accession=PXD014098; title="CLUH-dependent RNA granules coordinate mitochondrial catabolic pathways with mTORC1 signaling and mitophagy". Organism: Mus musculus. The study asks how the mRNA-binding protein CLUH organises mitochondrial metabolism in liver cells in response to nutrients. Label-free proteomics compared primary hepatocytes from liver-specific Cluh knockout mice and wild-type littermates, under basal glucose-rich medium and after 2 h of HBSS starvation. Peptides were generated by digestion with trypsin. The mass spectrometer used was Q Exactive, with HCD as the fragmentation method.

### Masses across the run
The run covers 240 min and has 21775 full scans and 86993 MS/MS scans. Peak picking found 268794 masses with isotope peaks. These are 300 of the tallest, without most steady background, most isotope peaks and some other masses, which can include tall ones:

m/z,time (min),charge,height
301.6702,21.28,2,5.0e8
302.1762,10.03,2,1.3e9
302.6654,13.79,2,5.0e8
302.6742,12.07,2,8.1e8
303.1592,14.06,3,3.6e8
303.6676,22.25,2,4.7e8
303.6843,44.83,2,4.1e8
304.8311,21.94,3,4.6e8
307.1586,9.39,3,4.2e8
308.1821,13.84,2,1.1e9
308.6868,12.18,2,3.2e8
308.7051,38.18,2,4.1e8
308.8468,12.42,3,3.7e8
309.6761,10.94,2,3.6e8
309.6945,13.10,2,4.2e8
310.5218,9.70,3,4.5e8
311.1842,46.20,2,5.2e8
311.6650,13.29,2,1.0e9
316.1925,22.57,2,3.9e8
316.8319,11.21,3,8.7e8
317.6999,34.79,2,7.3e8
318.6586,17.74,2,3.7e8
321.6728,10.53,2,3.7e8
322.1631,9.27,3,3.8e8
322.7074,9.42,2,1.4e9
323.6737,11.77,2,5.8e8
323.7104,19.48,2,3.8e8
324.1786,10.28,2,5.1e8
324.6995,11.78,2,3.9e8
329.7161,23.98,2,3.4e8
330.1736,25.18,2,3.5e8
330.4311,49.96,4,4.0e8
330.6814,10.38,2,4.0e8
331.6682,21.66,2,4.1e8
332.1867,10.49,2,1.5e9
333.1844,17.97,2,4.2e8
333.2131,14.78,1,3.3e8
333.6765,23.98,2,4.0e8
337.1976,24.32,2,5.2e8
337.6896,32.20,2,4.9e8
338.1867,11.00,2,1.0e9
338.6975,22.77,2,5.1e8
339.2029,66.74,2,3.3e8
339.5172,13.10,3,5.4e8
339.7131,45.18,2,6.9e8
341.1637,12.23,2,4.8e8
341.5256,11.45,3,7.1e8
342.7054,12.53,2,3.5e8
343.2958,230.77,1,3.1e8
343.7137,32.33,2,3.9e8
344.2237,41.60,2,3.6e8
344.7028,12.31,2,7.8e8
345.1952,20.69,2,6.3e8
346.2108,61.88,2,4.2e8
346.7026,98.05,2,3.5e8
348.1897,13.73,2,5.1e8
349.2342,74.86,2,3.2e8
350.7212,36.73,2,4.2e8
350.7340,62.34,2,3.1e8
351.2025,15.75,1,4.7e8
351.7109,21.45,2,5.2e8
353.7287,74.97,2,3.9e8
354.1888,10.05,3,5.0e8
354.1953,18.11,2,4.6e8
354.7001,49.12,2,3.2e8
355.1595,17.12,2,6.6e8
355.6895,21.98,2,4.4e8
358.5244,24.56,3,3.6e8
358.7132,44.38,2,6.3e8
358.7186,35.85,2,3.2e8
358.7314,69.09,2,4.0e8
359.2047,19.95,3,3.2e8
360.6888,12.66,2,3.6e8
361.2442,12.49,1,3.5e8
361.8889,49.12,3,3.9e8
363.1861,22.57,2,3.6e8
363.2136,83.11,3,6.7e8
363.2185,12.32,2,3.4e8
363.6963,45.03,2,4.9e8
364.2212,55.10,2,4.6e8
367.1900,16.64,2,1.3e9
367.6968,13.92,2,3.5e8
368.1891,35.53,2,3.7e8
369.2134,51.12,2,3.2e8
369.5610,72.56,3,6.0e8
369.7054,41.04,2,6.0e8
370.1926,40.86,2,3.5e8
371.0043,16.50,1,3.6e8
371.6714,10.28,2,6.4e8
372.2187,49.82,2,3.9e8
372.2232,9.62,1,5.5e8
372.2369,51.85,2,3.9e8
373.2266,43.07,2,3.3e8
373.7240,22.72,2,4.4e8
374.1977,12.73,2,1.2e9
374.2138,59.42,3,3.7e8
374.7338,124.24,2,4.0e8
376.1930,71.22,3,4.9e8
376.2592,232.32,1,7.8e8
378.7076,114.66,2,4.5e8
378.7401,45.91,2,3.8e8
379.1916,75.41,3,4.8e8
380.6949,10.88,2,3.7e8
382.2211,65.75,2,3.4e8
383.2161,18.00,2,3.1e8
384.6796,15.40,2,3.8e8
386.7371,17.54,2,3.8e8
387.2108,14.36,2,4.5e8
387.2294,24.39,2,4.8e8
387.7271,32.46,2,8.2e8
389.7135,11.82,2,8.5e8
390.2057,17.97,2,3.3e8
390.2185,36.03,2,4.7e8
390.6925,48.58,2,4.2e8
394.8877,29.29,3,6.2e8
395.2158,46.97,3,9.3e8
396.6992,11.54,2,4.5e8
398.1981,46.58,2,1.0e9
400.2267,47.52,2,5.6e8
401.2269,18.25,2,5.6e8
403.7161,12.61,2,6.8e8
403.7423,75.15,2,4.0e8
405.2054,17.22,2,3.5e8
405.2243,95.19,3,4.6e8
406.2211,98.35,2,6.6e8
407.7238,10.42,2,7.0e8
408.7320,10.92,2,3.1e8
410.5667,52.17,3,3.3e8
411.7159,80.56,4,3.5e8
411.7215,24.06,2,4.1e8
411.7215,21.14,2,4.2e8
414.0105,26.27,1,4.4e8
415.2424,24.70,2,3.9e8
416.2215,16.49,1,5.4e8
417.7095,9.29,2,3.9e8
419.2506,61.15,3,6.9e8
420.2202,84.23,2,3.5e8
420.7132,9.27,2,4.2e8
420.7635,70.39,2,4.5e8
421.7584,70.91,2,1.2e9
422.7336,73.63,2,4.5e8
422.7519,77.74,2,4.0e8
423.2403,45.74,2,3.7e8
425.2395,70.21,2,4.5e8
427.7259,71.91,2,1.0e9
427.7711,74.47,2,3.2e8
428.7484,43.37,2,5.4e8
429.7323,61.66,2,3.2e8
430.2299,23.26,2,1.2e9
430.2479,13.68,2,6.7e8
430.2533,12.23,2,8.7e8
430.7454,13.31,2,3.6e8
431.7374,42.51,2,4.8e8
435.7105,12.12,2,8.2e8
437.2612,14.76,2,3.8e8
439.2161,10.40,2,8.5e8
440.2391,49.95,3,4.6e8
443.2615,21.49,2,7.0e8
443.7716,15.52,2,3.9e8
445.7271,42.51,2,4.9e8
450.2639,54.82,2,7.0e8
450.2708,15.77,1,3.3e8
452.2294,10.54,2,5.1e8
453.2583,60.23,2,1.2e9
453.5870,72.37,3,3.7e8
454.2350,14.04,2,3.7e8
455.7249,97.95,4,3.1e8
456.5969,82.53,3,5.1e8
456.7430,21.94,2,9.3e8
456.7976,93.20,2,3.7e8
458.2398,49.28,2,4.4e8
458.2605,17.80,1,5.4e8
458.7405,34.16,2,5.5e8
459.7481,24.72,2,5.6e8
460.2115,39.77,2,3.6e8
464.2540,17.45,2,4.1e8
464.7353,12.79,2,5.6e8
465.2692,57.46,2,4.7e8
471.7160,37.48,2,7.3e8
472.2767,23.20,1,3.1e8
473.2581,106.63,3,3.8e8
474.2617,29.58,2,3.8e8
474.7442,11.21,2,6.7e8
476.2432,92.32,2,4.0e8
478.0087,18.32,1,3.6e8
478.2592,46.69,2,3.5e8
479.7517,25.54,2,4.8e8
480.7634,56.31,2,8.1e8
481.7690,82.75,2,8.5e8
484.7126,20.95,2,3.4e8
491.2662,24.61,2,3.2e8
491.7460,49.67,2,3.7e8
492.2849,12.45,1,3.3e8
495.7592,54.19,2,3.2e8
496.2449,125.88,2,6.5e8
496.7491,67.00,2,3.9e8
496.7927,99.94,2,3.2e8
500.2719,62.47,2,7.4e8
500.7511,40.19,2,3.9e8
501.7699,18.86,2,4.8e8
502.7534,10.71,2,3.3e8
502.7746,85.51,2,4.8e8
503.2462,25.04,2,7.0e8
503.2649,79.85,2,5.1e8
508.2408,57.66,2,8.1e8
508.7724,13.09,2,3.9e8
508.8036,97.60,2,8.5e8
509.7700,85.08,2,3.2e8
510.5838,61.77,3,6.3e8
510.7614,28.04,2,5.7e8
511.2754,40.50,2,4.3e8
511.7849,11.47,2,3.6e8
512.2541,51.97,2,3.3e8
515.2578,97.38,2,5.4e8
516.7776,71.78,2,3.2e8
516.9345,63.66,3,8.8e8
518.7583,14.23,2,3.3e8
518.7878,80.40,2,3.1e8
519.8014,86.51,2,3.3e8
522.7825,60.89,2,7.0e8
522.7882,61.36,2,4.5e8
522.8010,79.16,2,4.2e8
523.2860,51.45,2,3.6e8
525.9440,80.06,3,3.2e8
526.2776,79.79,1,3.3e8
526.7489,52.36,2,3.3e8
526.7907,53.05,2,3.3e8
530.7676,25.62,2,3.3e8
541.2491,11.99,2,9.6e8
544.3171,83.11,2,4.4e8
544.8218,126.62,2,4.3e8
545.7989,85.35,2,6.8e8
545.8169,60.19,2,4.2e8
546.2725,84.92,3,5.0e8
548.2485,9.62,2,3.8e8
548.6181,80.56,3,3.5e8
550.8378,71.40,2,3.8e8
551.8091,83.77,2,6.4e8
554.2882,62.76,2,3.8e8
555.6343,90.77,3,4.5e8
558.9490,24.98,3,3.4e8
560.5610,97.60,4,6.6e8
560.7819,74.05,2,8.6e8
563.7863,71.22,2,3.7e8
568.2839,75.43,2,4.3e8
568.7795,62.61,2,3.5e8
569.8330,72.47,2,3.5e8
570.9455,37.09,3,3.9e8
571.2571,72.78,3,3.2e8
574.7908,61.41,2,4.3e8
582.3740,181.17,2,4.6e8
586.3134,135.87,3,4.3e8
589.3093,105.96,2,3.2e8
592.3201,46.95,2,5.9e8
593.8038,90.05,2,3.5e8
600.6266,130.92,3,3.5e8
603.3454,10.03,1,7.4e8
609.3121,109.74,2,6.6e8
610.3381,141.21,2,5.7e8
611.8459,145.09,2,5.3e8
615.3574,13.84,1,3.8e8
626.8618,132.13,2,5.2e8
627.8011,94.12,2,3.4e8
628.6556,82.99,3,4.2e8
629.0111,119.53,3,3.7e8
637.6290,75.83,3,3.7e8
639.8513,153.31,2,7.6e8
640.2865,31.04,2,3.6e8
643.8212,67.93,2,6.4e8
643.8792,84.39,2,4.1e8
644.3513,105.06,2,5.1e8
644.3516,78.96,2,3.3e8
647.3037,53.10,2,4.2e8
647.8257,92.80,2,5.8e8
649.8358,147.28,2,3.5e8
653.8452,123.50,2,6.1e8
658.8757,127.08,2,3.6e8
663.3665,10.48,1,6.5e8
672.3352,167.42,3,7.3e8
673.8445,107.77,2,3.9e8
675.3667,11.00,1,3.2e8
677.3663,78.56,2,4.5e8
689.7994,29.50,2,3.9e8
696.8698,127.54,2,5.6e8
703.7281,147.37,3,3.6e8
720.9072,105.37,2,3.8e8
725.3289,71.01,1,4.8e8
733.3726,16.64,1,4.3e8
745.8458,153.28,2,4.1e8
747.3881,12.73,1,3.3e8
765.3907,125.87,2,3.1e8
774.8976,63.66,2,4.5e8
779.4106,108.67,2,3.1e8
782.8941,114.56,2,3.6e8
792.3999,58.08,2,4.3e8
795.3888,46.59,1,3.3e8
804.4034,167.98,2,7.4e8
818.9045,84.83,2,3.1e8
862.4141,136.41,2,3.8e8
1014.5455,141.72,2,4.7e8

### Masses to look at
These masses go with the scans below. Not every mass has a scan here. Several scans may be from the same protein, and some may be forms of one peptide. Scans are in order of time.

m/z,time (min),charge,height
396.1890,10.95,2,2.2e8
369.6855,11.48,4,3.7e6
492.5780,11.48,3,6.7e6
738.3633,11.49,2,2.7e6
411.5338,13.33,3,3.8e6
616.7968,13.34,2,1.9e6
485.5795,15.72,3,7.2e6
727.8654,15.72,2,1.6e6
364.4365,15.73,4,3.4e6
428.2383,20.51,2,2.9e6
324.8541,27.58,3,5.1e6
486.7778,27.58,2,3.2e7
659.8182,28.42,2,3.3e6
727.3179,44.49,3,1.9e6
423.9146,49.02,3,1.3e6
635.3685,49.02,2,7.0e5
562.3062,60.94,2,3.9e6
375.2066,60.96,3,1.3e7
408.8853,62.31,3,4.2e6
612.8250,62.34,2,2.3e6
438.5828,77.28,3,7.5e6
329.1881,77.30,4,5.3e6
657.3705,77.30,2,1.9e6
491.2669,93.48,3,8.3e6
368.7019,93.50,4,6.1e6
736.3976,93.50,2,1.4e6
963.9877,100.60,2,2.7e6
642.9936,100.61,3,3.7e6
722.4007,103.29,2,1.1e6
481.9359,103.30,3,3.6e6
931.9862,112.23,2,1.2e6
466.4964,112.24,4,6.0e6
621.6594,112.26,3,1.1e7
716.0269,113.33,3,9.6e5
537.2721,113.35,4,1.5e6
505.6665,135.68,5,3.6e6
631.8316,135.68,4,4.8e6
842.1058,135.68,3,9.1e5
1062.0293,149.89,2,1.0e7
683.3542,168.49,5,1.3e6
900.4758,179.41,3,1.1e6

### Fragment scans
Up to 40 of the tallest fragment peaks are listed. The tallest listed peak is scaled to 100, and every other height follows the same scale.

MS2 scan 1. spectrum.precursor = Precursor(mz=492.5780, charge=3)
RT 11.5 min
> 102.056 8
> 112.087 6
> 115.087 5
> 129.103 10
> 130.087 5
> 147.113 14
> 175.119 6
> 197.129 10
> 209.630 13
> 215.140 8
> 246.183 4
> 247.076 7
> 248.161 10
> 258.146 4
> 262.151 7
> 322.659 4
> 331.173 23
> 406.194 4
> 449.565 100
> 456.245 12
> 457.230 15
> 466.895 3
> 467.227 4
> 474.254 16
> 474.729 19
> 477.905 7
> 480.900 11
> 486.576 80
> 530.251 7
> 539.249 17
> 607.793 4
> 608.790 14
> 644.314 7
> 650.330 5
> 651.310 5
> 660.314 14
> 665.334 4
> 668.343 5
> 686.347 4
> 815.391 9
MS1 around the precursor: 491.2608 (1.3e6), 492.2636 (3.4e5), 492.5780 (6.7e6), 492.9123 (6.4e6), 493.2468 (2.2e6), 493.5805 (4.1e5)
Ranking:
1. ELREGTENERSR (near certain, 99%)
Annotated peaks:
175.119 y1+
262.151 y2+
209.630 y3++
331.173 y5++
474.729 y8++
539.249 y9++
449.565 y11+++
686.347 b6+
815.391 b7+
607.793 b10++
651.310 b11++
644.314 y5-NH3+
322.659 y5-NH3++
530.251 y9-H2O++
608.790 y10-NH3++
665.334 y11-NH3++
668.343 b6-H2O+
102.056 a1+
215.140 a2+
486.576 precursor-H2O+++
112.087 R-NH3 immonium

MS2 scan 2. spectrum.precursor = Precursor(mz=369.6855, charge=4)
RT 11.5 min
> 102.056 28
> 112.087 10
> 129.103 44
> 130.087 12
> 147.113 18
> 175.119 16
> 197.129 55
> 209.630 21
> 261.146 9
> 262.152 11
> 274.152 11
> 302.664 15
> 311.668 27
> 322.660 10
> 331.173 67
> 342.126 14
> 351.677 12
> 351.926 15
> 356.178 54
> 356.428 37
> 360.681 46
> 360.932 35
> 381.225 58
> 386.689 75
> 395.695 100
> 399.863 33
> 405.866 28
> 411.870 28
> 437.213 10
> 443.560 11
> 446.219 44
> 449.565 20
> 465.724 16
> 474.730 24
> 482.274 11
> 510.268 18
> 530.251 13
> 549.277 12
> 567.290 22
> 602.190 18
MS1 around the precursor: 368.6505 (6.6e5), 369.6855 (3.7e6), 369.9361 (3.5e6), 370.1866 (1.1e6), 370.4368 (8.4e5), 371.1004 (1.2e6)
The same neutral mass as scan 1, at another charge and at about the same time. Shared peaks include scan 1's y1+, y2+, y3++, y5++, y8++ and y11+++.
Ranking:
1. ELREGTENERSR (near certain, 99%)
Annotated peaks:
175.119 y1+
262.152 y2+
209.630 y3++
274.152 y4++
331.173 y5++
395.695 y6++
446.219 y7++
474.730 y8++
411.870 y10+++
449.565 y11+++
322.660 y5-NH3++
386.689 y6-H2O++
437.213 y7-H2O++
465.724 y8-H2O++
530.251 y9-H2O++
381.225 b3-H2O+
510.268 b4-H2O+
567.290 b5-H2O+
102.056 a1+
112.087 R-NH3 immonium

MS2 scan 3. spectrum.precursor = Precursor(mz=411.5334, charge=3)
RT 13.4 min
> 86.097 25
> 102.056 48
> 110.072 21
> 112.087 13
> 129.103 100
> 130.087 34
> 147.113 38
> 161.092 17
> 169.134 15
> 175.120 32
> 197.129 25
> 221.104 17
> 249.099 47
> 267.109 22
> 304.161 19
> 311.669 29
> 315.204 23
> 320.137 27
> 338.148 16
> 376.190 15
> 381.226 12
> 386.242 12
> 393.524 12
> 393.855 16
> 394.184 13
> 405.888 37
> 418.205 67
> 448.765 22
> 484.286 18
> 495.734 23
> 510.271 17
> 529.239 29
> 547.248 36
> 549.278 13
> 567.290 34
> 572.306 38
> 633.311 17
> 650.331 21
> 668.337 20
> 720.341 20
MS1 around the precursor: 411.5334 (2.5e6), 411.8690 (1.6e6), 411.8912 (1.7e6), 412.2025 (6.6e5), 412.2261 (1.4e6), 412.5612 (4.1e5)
Ranking:
1. ELREGTENER (near certain, 99%)
Annotated peaks:
175.120 y1+
304.161 y2+
418.205 y3+
547.248 y4+
495.734 y8++
529.239 y4-H2O+
381.226 b3-H2O+
510.271 b4-H2O+
567.290 b5-H2O+
668.337 b6-H2O+
102.056 a1+
86.097 L/I immonium
112.087 R-NH3 immonium

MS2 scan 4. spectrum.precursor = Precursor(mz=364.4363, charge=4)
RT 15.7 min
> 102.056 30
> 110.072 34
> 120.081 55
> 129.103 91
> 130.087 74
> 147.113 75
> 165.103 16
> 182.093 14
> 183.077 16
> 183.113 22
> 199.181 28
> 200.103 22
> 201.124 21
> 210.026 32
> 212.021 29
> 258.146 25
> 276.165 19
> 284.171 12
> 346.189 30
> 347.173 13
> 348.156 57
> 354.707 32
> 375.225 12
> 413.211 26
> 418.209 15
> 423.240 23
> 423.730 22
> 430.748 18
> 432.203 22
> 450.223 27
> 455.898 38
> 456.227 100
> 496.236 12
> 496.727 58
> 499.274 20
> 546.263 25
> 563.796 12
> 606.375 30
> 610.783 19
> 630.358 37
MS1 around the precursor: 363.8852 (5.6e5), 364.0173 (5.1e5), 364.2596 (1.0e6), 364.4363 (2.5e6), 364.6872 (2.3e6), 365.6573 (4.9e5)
Ranking:
1. AQEEHRTVEVEK (near certain, 99%)
Annotated peaks:
147.113 y1+
375.225 y3+
430.748 y7++
499.274 y8++
563.796 y9++
200.103 b2+
129.103 y1-H2O+
130.087 y1-NH3+
258.146 y2-H2O+
182.093 b2-H2O+
183.077 b2-NH3+
102.056 E immonium
110.072 H immonium

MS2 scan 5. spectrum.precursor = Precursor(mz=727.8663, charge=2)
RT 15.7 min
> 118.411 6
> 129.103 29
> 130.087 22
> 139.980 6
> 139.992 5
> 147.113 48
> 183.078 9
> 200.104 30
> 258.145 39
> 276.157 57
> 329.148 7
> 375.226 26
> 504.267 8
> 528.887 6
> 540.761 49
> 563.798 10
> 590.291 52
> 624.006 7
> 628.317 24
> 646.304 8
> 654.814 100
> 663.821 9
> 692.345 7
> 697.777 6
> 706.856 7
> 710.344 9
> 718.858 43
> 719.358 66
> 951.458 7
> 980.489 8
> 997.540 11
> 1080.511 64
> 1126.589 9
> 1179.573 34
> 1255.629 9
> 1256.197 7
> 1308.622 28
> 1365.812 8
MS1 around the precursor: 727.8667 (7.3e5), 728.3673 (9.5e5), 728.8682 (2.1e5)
Same neutral mass as scan 4, in a different charge state and at about the same time. Recurring here: that scan's b2+, y1+, y3+ and y9++.
Ranking:
1. AQEEHRTVEVEK (near certain, 99%)
Annotated peaks:
147.113 y1+
276.157 y2+
375.226 y3+
504.267 y4+
997.540 y8+
1126.589 y9+
563.798 y9++
1255.629 y10+
628.317 y10++
692.345 y11++
200.104 b2+
329.148 b3+
951.458 b8+
1080.511 b9+
540.761 b9++
1179.573 b10+
590.291 b10++
1308.622 b11+
654.814 b11++
129.103 y1-H2O+
130.087 y1-NH3+
258.145 y2-H2O+
183.078 b2-NH3+
646.304 b11-NH3++
718.858 precursor-H2O++
719.358 precursor-NH3++

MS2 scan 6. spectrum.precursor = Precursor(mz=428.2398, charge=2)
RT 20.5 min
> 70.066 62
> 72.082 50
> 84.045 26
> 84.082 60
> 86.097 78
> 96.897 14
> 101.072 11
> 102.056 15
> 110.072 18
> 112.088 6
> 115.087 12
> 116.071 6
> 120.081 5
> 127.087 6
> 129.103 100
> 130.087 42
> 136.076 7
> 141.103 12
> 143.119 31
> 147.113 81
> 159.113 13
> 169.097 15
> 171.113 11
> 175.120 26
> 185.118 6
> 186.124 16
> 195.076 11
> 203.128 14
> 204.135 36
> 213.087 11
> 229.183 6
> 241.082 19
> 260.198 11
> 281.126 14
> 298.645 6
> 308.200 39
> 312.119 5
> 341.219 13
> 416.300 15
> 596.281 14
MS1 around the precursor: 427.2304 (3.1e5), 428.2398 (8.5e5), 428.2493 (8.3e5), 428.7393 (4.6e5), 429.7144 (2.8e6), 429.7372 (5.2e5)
Ranking:
1. [Gln->pyro-Glu]-QEAQRLK (near certain, 98%)
Annotated peaks:
147.113 y1+
260.198 y2+
416.300 y3+
308.200 y5++
241.082 b2+
312.119 b3+
596.281 b5+
298.645 b5++
129.103 y1-H2O+
130.087 y1-NH3+
84.045 a1+
213.087 a2+
84.082 K-NH3 immonium
86.097 L/I immonium
101.072 Q immonium
102.056 E immonium
112.088 R-NH3 immonium

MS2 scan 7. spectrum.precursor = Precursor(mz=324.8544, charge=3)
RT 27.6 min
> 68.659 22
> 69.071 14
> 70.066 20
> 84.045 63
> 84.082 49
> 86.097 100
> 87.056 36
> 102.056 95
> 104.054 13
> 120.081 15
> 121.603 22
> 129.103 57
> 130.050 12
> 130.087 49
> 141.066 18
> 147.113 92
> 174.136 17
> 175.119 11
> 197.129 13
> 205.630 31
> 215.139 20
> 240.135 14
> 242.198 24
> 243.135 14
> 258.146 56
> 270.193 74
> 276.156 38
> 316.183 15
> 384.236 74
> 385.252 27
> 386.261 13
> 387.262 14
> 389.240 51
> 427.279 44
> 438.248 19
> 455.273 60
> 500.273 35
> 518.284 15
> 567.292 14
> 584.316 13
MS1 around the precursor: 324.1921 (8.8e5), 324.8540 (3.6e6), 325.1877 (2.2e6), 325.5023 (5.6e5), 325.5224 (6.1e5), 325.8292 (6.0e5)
Ranking:
1. RINAEIEK (near certain, 99%)
Annotated peaks:
147.113 y1+
276.156 y2+
389.240 y3+
518.284 y4+
270.193 b2+
384.236 b3+
455.273 b4+
584.316 b5+
129.103 y1-H2O+
130.087 y1-NH3+
258.146 y2-H2O+
500.273 y4-H2O+
438.248 b4-NH3+
567.292 b5-NH3+
242.198 a2+
427.279 a4+
215.139 EI-CO internal
243.135 EI internal
84.045 E-H2O immonium
84.082 K-NH3 immonium
86.097 L/I immonium
87.056 N immonium
102.056 E immonium

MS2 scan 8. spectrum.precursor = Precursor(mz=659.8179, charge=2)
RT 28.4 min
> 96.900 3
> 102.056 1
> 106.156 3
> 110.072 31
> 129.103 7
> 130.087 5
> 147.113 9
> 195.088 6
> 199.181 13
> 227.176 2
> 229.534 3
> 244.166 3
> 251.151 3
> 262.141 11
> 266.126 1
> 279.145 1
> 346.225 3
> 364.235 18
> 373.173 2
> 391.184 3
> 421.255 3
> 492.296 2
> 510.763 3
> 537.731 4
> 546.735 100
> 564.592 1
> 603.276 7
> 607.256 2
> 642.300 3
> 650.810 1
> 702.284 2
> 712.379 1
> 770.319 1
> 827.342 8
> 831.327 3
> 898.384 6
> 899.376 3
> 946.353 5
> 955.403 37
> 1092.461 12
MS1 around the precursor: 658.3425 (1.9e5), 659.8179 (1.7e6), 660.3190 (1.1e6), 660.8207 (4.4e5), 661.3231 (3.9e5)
Ranking:
1. IIHGAGYSEEDK (near certain, 99%)
Annotated peaks:
147.113 y1+
262.141 y2+
391.184 y3+
607.256 y5+
770.319 y6+
827.342 y7+
898.384 y8+
955.403 y9+
1092.461 y10+
546.735 y10++
603.276 y11++
227.176 b2+
364.235 b3+
421.255 b4+
492.296 b5+
712.379 b7+
129.103 y1-H2O+
130.087 y1-NH3+
373.173 y3-H2O+
537.731 y10-H2O++
346.225 b3-H2O+
199.181 a2+
650.810 precursor-H2O++
195.088 HG internal
251.151 IH internal
266.126 HGA internal
102.056 E immonium
110.072 H immonium

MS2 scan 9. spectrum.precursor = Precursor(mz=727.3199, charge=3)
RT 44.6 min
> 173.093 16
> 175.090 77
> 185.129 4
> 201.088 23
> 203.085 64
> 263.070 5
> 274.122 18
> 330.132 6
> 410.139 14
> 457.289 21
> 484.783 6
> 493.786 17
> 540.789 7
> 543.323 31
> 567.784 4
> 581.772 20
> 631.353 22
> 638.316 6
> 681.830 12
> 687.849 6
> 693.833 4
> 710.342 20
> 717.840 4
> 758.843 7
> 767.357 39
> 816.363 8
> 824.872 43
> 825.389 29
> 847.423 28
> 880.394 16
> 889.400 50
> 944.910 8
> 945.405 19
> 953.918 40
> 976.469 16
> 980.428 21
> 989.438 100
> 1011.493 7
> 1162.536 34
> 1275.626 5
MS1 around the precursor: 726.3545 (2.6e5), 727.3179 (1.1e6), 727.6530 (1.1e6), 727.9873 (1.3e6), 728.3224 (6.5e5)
Ranking:
1. AMAEEDNGSIGEETDSSPGRK (near certain, 99%)
Annotated peaks:
457.289 y4+
631.353 y6+
847.423 y8+
976.469 y9+
1162.536 y11+
581.772 y11++
1275.626 y12+
638.316 y12++
681.830 y13++
710.342 y14++
767.357 y15++
824.872 y16++
889.400 y17++
953.918 y18++
989.438 y19++
203.085 b2+
274.122 b3+
758.843 y15-NH3++
816.363 y16-NH3++
880.394 y17-H2O++
944.910 y18-H2O++
945.405 y18-NH3++
980.428 y19-H2O++
175.090 a2+
173.093 AE-CO internal
201.088 AE internal
330.132 AEE internal

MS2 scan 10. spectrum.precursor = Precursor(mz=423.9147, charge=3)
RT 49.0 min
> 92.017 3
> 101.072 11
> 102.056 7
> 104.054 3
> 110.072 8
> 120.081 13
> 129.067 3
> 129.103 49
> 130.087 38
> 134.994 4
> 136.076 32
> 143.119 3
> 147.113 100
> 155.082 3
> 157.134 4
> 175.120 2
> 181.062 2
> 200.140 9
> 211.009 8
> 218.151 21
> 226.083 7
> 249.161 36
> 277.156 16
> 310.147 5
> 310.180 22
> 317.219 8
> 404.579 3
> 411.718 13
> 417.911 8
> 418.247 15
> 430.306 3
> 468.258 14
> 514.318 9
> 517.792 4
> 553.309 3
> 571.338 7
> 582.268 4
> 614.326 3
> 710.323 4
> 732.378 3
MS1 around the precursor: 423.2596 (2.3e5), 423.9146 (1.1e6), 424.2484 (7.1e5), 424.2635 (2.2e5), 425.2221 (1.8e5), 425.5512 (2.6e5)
Ranking:
1. QNAERQLLVAK (near certain, 99%)
Annotated peaks:
147.113 y1+
218.151 y2+
317.219 y3+
430.306 y4+
514.318 y9++
571.338 y10++
129.103 y1-H2O+
130.087 y1-NH3+
200.140 y2-H2O+
226.083 b2-NH3+
582.268 b5-NH3+
710.323 b6-NH3+
411.718 b7-H2O++
468.258 b8-H2O++
517.792 b9-H2O++
553.309 b10-H2O++
101.072 a1+
417.911 precursor-H2O+++
102.056 E immonium

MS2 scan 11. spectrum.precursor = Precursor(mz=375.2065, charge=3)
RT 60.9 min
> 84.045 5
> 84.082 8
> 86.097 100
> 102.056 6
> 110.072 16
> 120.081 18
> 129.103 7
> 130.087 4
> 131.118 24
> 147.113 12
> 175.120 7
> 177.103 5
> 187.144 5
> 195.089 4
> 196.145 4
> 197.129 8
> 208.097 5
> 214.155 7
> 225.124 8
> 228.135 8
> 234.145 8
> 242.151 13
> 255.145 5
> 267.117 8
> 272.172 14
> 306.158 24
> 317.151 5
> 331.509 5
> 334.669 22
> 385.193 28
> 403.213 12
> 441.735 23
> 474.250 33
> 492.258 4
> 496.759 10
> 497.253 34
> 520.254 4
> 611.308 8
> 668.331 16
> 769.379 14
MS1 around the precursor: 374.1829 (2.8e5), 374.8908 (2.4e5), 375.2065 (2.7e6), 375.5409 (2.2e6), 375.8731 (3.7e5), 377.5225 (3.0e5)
Ranking:
1. LQLTGHAMPR (near certain, 99%)
Annotated peaks:
175.120 y1+
272.172 y2+
403.213 y3+
474.250 y4+
611.308 y5+
306.158 y5++
668.331 y6+
334.669 y6++
769.379 y7+
385.193 y7++
441.735 y8++
242.151 b2+
255.145 y2-NH3+
496.759 y9-H2O++
497.253 y9-NH3++
225.124 b2-NH3+
214.155 a2+
195.089 GH internal
84.045 Q-NH3 immonium
86.097 L/I immonium
110.072 H immonium

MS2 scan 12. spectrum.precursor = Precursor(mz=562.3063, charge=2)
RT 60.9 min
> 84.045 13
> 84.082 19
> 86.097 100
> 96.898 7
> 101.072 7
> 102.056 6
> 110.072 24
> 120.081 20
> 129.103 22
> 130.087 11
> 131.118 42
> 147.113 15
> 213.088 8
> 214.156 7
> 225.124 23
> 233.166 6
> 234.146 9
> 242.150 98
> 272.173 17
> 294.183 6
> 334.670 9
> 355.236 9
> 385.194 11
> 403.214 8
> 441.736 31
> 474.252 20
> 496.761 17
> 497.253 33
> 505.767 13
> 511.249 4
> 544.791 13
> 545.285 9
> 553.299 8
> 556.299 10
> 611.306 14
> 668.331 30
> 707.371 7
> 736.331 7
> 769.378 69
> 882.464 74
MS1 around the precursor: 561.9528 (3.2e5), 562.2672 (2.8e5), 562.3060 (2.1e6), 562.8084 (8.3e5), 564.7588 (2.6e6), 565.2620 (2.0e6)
Same neutral mass as scan 11, in a different charge state and at about the same time. Shared peaks include that scan's y3+, y4+, y5+, y6+, y6++, y7+, y7++ and y8++.
Ranking:
1. LQLTGHAMPR (near certain, 99%)
Annotated peaks:
272.173 y2+
403.214 y3+
474.252 y4+
611.306 y5+
668.331 y6+
334.670 y6++
769.378 y7+
385.194 y7++
882.464 y8+
441.736 y8++
505.767 y9++
242.150 b2+
355.236 b3+
496.761 y9-H2O++
497.253 y9-NH3++
225.124 b2-NH3+
214.156 a2+
553.299 precursor-H2O++
84.045 Q-NH3 immonium
86.097 L/I immonium
101.072 Q immonium
110.072 H immonium

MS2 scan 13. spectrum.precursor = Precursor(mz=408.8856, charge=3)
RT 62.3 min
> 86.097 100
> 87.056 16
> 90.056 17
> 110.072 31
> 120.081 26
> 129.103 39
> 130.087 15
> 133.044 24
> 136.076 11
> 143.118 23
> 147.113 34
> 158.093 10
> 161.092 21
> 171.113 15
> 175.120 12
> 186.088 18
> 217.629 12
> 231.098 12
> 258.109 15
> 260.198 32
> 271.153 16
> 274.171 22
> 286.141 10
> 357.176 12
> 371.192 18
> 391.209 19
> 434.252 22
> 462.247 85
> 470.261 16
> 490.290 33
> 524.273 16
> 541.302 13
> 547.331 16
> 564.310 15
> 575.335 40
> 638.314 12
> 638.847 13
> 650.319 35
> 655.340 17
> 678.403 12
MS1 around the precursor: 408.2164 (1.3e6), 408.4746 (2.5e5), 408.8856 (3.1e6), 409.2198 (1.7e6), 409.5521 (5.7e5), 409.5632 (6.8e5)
Ranking:
1. YRAALC[Carbamidomethyl]TELK (near certain, 99%)
Annotated peaks:
147.113 y1+
260.198 y2+
490.290 y4+
650.319 y5+
391.209 b3+
462.247 b4+
575.335 b5+
129.103 y1-H2O+
130.087 y1-NH3+
434.252 a4+
231.098 TE internal
86.097 L/I immonium
133.044 C(cam) immonium
136.076 Y immonium

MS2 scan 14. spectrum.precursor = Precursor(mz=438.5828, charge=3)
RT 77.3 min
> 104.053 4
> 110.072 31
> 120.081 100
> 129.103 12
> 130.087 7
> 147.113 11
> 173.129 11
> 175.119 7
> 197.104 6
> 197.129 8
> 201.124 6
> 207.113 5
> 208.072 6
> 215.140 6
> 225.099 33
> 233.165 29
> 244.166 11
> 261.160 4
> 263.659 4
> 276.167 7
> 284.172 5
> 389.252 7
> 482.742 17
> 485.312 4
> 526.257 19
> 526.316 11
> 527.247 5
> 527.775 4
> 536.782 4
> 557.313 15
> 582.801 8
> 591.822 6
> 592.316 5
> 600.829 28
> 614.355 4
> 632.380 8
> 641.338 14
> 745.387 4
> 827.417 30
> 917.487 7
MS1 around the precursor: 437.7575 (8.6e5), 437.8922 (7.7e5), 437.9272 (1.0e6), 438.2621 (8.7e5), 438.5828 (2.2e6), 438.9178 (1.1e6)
Ranking:
1. LSFEAVRNIHK (near certain, 99%)
Annotated peaks:
147.113 y1+
284.172 y2+
557.313 y9++
600.829 y10++
201.124 b2+
917.487 b8+
129.103 y1-H2O+
130.087 y1-NH3+
591.822 y10-H2O++
592.316 y10-NH3++
173.129 a2+
110.072 H immonium
120.081 F immonium

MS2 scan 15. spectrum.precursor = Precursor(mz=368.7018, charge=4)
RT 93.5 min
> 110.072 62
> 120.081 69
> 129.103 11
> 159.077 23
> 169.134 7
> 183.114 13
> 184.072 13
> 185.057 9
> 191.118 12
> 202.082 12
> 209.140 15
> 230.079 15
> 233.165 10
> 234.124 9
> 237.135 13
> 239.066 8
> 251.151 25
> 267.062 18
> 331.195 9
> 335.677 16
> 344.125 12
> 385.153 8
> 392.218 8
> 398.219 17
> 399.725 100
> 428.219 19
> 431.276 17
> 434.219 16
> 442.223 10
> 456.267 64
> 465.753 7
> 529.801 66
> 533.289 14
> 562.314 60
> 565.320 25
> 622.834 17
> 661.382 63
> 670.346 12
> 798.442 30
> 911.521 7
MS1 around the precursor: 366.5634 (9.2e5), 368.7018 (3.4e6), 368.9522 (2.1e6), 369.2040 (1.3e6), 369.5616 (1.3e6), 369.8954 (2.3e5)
Ranking:
1. INDAFLHVMQRK (near certain, 99%)
Annotated peaks:
431.276 y3+
562.314 y4+
661.382 y5+
331.195 y5++
798.442 y6+
399.725 y6++
911.521 y7+
456.267 y7++
529.801 y8++
565.320 y9++
622.834 y10++
129.103 y1-H2O+
202.082 ND-CO internal
209.140 HV-CO internal
230.079 ND internal
237.135 HV internal
251.151 LH internal
398.219 FLH internal
110.072 H immonium
120.081 F immonium

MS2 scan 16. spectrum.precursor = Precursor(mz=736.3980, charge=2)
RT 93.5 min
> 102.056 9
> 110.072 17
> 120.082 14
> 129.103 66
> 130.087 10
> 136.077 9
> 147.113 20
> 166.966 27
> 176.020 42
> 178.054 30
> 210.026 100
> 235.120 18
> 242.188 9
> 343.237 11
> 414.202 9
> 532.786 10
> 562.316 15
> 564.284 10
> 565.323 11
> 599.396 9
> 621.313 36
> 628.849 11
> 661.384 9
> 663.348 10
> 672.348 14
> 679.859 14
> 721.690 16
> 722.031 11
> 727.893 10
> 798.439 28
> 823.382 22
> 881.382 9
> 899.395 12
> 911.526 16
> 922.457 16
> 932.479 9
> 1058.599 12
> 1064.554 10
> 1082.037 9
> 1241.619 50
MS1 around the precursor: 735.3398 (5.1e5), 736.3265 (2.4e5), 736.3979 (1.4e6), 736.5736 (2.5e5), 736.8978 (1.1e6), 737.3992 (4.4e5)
Same neutral mass as scan 15, at another charge and at about the same time. The peaks in common include that scan's y4+, y5+, y6+, y7+ and y9++.
Ranking:
1. INDAFLHVMQRK (near certain, 99%)
Annotated peaks:
147.113 y1+
562.316 y4+
661.384 y5+
798.439 y6+
911.526 y7+
1058.599 y8+
565.323 y9++
679.859 y11++
414.202 b4+
663.348 b11++
129.103 y1-H2O+
130.087 y1-NH3+
727.893 precursor-NH3++
110.072 H immonium
120.082 F immonium

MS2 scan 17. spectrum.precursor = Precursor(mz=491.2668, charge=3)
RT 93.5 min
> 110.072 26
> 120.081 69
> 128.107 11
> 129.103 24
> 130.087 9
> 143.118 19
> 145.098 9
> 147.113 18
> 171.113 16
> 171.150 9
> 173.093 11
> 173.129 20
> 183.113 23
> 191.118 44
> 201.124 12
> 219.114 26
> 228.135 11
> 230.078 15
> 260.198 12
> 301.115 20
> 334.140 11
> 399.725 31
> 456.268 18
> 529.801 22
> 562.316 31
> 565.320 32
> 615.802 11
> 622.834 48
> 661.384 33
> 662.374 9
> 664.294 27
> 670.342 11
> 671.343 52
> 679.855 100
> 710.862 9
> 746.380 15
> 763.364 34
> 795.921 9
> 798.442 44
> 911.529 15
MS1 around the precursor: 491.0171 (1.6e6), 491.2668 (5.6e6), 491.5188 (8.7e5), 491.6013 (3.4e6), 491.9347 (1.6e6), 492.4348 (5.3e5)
The same neutral mass as scan 15, at another charge and at about the same time. Shared peaks include that scan's y5+, y6+, y6++, y7+, y7++, y8++, y9++ and y10++.
Ranking:
1. INDAFLHVMQRK (near certain, 99%)
Annotated peaks:
147.113 y1+
562.316 y4+
661.384 y5+
798.442 y6+
399.725 y6++
911.529 y7+
456.268 y7++
529.801 y8++
565.320 y9++
622.834 y10++
679.855 y11++
228.135 b2+
129.103 y1-H2O+
130.087 y1-NH3+
671.343 y11-NH3++
191.118 AF-CO internal
219.114 AF internal
230.078 ND internal
301.115 NDA internal
334.140 DAF internal
110.072 H immonium
120.081 F immonium

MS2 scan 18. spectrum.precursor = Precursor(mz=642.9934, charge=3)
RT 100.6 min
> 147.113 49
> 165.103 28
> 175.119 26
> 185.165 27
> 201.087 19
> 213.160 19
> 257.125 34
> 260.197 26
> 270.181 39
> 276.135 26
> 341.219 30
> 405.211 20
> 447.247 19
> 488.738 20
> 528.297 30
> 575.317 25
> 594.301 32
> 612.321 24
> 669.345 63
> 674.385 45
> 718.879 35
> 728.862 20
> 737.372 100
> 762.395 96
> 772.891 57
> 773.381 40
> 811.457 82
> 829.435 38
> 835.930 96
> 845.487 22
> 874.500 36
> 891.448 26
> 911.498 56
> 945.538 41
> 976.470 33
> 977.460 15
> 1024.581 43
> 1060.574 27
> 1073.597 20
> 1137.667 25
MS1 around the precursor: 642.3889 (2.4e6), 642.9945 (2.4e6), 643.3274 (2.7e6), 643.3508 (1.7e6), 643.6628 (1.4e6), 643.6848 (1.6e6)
Ranking:
1. GAQFSVNYSQGSLRDAVK (very likely, 90%)
Annotated peaks:
147.113 y1+
845.487 y8+
1060.574 y10+
612.321 y11++
669.345 y12++
718.879 y13++
762.395 y14++
835.930 y15++
257.125 b3+
891.448 y16-NH3++
Looks chimeric with: VLQATVVAVGSGGK (2+, m/z 643.38): b2+ 213.160, b3+ 341.219, y5+ 405.211, y7+ 575.317, y8+ 674.385, y10+ 874.500, y11+ 945.538, y12+ 1073.597

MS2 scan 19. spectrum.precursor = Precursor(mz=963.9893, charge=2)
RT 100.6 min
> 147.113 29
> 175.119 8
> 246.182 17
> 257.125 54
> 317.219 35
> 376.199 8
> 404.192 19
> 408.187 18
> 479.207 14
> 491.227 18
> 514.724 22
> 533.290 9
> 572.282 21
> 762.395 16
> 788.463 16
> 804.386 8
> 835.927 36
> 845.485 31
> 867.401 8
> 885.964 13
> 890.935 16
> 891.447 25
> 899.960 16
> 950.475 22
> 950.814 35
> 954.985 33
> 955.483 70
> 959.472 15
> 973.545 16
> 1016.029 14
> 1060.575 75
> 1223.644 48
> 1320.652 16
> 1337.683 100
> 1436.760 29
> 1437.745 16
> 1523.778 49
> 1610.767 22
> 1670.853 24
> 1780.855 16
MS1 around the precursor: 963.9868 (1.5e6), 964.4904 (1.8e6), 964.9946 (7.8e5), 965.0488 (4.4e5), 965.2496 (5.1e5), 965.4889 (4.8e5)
Same neutral mass as scan 18, in a different charge state and at about the same time. Shared peaks include that scan's b3+, y1+, y8+, y10+, y14++ and y15++.
Ranking:
1. GAQFSVNYSQGSLRDAVK (near certain, 99%)
Annotated peaks:
147.113 y1+
246.182 y2+
317.219 y3+
788.463 y7+
845.485 y8+
973.545 y9+
1060.575 y10+
1223.644 y11+
1337.683 y12+
1436.760 y13+
1523.778 y14+
762.395 y14++
1670.853 y15+
835.927 y15++
899.960 y16++
257.125 b3+
404.192 b4+
491.227 b5+
867.401 b8+
1610.767 b15+
1780.855 b17+
890.935 b17++
1320.652 y12-NH3+
891.447 y16-NH3++
572.282 b6-H2O+
376.199 a4+
954.985 precursor-H2O++
955.483 precursor-NH3++

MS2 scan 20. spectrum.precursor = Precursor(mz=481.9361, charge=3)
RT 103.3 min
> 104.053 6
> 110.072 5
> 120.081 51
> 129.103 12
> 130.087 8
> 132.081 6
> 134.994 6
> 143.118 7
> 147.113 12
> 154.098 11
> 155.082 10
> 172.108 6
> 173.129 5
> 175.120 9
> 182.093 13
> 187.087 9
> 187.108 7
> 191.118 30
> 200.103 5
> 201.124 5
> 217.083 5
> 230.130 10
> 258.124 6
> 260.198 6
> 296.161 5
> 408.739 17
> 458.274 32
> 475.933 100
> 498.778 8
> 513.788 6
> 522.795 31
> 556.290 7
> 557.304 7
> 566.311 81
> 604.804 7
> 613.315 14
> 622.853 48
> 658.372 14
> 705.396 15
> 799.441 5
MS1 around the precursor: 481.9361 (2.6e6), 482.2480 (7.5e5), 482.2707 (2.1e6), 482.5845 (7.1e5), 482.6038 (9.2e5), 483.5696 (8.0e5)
Ranking:
1. QALSEVTAALRER (near certain, 99%)
Annotated peaks:
175.120 y1+
408.739 y7++
458.274 y8++
522.795 y9++
566.311 y10++
622.853 y11++
658.372 y12++
200.103 b2+
799.441 y7-NH3+
513.788 y9-H2O++
557.304 y10-H2O++
182.093 b2-H2O+
296.161 b3-NH3+
172.108 a2+
475.933 precursor-H2O+++
173.129 LS-CO internal
201.124 LS internal
217.083 SE internal

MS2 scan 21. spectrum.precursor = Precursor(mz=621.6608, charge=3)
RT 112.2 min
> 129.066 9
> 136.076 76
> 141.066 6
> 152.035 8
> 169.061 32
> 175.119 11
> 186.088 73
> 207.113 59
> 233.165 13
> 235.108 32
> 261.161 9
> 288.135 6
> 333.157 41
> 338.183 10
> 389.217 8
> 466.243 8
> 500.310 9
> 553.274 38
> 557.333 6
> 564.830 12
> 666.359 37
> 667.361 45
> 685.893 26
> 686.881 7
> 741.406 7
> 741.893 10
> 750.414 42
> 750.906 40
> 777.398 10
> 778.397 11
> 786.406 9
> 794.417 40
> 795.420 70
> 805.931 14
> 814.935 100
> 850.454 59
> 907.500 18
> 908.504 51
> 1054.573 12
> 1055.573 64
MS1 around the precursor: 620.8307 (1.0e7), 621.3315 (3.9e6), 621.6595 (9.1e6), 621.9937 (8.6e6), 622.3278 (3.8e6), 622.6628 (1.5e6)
Ranking:
1. YAEEELEQVREALRK (very likely, 90%)
Annotated peaks:
500.310 y8++
564.830 y9++
685.893 y11++
750.414 y12++
814.935 y13++
850.454 y14++
235.108 b2+
741.406 y12-H2O++
805.931 y13-H2O++
207.113 a2+
136.076 Y immonium

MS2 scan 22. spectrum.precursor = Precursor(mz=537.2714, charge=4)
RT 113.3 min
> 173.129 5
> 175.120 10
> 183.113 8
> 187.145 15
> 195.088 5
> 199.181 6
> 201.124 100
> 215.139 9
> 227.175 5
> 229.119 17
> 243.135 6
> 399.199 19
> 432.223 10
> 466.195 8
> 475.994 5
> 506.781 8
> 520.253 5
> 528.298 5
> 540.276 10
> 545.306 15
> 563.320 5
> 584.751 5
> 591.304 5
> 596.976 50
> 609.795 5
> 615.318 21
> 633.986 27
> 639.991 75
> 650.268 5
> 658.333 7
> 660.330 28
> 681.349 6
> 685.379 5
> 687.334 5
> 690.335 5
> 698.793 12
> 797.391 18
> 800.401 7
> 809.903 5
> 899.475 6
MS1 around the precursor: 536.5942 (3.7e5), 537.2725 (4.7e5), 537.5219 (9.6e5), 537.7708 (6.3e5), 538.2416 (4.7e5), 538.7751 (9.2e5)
Ranking:
1. DLEGLHRAEQSLHDLQER (very likely, 90%)
Annotated peaks:
175.120 y1+
432.223 y3+
545.306 y4+
660.330 y5+
797.391 y6+
399.199 y6++
809.903 y13++
540.276 y13+++
596.976 y15+++
639.991 y16+++
229.119 b2+
609.795 b11-H2O++
201.124 a2+
215.139 LE-CO internal
243.135 LE internal

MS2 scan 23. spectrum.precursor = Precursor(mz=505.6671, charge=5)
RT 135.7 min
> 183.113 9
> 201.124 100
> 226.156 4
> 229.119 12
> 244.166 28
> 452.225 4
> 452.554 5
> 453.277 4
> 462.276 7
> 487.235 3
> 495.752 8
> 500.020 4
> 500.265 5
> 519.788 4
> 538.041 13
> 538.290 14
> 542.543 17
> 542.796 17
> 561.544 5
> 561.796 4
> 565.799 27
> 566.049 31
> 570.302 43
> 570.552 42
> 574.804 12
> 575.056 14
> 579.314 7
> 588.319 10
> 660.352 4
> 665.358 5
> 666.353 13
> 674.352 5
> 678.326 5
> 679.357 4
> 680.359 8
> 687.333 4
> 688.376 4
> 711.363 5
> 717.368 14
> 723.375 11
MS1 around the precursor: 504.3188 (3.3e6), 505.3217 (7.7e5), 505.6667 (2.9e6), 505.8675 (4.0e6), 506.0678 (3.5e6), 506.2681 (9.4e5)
Compared with scan 22, this peptide measures about 378.24 Da heavier. Shared peaks include scan 22's b2+. Moved by the same mass, divided by the ion's charge: scan 22's y6++ to 588.319 (y9++ here), y13+++ to 666.353 (y16+++ here).
Ranking:
1. DLEGLHRAEQSLHDLQERLHK (very likely, 90%)
Annotated peaks:
462.276 y7++
519.788 y8++
588.319 y9++
688.376 y11++
666.353 y16+++
229.119 b2+
579.314 y9-H2O++
201.124 a2+

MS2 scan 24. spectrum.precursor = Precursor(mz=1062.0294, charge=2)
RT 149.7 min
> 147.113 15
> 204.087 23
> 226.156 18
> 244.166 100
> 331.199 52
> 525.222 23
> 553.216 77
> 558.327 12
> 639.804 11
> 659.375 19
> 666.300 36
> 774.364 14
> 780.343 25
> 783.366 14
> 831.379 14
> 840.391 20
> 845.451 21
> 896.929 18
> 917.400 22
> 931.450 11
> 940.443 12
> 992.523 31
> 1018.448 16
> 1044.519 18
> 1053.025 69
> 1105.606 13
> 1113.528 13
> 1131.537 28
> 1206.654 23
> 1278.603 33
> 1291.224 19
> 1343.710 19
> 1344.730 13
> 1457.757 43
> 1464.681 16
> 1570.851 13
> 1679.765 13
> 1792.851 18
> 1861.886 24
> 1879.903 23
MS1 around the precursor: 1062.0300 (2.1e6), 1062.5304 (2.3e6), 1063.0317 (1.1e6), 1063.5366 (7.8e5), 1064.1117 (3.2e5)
Ranking: unknown

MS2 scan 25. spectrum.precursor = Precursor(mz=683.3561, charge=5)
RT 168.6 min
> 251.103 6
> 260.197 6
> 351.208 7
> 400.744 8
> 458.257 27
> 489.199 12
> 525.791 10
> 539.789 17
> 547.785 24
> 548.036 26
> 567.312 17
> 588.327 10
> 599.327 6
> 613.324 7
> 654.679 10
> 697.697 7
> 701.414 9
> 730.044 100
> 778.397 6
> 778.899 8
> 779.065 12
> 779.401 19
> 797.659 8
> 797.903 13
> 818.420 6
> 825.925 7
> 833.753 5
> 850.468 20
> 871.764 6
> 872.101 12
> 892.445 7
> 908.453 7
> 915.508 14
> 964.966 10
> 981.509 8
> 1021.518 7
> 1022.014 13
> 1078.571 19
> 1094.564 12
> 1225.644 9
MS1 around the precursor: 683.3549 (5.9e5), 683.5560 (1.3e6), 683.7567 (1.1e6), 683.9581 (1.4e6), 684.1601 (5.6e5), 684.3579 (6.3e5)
Ranking:
1. ILHSHLVDYFPEFDGPQRDAQAAREFILK (very likely, 90%)
Annotated peaks:
260.197 y2+
850.468 y15++
567.312 y15+++
981.509 y17++
654.679 y17+++
697.697 y18+++
1094.564 y19++
730.044 y19+++
779.065 y20+++
871.764 y22+++
588.327 b5+
701.414 b6+
351.208 b6++
400.744 b7++
915.508 b8+
458.257 b8++
1078.571 b9+
539.789 b9++
1225.644 b10+
613.324 b10++
489.199 PEFD internal
779.401 y20+++ M+1
872.101 y22+++ M+1

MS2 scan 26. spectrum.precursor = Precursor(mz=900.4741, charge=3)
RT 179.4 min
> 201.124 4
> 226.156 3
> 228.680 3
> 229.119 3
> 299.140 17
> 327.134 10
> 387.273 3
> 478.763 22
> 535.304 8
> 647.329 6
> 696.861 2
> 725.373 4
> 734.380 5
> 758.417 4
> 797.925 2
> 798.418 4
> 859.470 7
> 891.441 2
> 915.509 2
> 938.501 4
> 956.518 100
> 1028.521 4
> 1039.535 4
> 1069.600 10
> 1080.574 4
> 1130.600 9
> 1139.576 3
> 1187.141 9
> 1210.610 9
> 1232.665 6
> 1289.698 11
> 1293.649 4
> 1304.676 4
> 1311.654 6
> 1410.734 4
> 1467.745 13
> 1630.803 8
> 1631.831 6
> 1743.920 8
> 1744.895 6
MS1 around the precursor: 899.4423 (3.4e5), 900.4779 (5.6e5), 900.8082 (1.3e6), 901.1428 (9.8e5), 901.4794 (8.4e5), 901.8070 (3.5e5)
Ranking:
1. YYLTDVDRIATVGYLPTQQDVLR (near certain, 99%)
Annotated peaks:
387.273 y3+
758.417 y6+
859.470 y7+
956.518 y8+
478.763 y8++
1069.600 y9+
535.304 y9++
1232.665 y10+
1289.698 y11+
915.509 y16++
1130.600 y20++
1187.141 y21++
327.134 b2+
1139.576 b9+
1210.610 b10+
1311.654 b11+
1410.734 b12+
1467.745 b13+
734.380 b13++
1630.803 b14+
938.501 y8-H2O+
1293.649 b11-H2O+
647.329 b11-H2O++
696.861 b12-H2O++
725.373 b13-H2O++
299.140 a2+
201.124 TV internal

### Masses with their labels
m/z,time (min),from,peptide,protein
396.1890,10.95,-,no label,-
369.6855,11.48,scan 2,ELREGTENERSR,Stim1
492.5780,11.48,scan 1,ELREGTENERSR,Stim1
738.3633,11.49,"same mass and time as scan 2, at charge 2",ELREGTENERSR,Stim1
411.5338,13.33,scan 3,ELREGTENER,Stim1
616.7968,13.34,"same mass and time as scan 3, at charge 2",ELREGTENER,Stim1
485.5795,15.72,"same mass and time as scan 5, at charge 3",AQEEHRTVEVEK,Stim1
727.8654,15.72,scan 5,AQEEHRTVEVEK,Stim1
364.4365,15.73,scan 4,AQEEHRTVEVEK,Stim1
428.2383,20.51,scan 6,[Gln->pyro-Glu]-QEAQRLK,Stim1 (or a close relative)
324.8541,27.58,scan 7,RINAEIEK,Gna11
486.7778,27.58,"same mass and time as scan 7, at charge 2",RINAEIEK,Gna11
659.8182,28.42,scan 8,IIHGAGYSEEDK,Gna11
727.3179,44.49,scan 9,AMAEEDNGSIGEETDSSPGRK,Stim1
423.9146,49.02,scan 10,QNAERQLLVAK,Stim1
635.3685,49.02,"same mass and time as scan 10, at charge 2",QNAERQLLVAK,Stim1
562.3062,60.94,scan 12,LQLTGHAMPR,Stim1
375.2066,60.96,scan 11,LQLTGHAMPR,Stim1
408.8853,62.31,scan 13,YRAALC[Carbamidomethyl]TELK,Cryzl2
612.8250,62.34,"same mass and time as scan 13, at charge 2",YRAALC[Carbamidomethyl]TELK,Cryzl2
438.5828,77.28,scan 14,LSFEAVRNIHK,Stim1
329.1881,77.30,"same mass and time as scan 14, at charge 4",LSFEAVRNIHK,Stim1
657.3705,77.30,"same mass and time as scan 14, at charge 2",LSFEAVRNIHK,Stim1
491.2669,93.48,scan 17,INDAFLHVMQRK,Cryzl2
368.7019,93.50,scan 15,INDAFLHVMQRK,Cryzl2
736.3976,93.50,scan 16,INDAFLHVMQRK,Cryzl2
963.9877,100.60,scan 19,GAQFSVNYSQGSLRDAVK,Cryzl2
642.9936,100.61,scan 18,GAQFSVNYSQGSLRDAVK,Cryzl2
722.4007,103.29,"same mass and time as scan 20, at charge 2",QALSEVTAALRER,Stim1
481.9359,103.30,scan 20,QALSEVTAALRER,Stim1
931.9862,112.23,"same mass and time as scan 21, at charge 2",YAEEELEQVREALRK,Stim1
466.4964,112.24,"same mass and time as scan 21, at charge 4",YAEEELEQVREALRK,Stim1
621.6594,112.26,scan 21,YAEEELEQVREALRK,Stim1
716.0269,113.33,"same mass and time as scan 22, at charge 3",DLEGLHRAEQSLHDLQER,Stim1
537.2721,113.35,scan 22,DLEGLHRAEQSLHDLQER,Stim1
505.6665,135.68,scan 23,DLEGLHRAEQSLHDLQERLHK,Stim1
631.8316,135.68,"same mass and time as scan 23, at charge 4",DLEGLHRAEQSLHDLQERLHK,Stim1
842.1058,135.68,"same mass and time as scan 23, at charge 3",DLEGLHRAEQSLHDLQERLHK,Stim1
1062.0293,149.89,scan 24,no label,-
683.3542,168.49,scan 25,ILHSHLVDYFPEFDGPQRDAQAAREFILK,Gna11
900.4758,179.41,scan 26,YYLTDVDRIATVGYLPTQQDVLR,Gna11

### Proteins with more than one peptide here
- Scans 1, 2, 3, 4, 5, 6, 9, 10, 11, 12, 14, 20, 21, 22 and 23: 12 peptides of Stromal interaction molecule 1 (Stim1, P70302). These scans cover residues 63-73, 157-166, 247-279, 295-313, 316-330, 367-377, 414-426 and 652-672 of its 685 residues. 1 of the peptides could also come from a close relative.
- Scans 7, 8, 25 and 26: 4 peptides of Guanine nucleotide-binding protein subunit alpha-11 (Gna11, P21278). These scans cover residues 20-27, 61-72, 159-181 and 283-311 of its 359 residues.
- Scans 13, 15, 16, 17, 18 and 19: 3 peptides of Quinone oxidoreductase-like protein 2 (Cryzl2, Q3UNZ8). These scans cover residues 27-36, 209-226 and 329-340 of its 350 residues.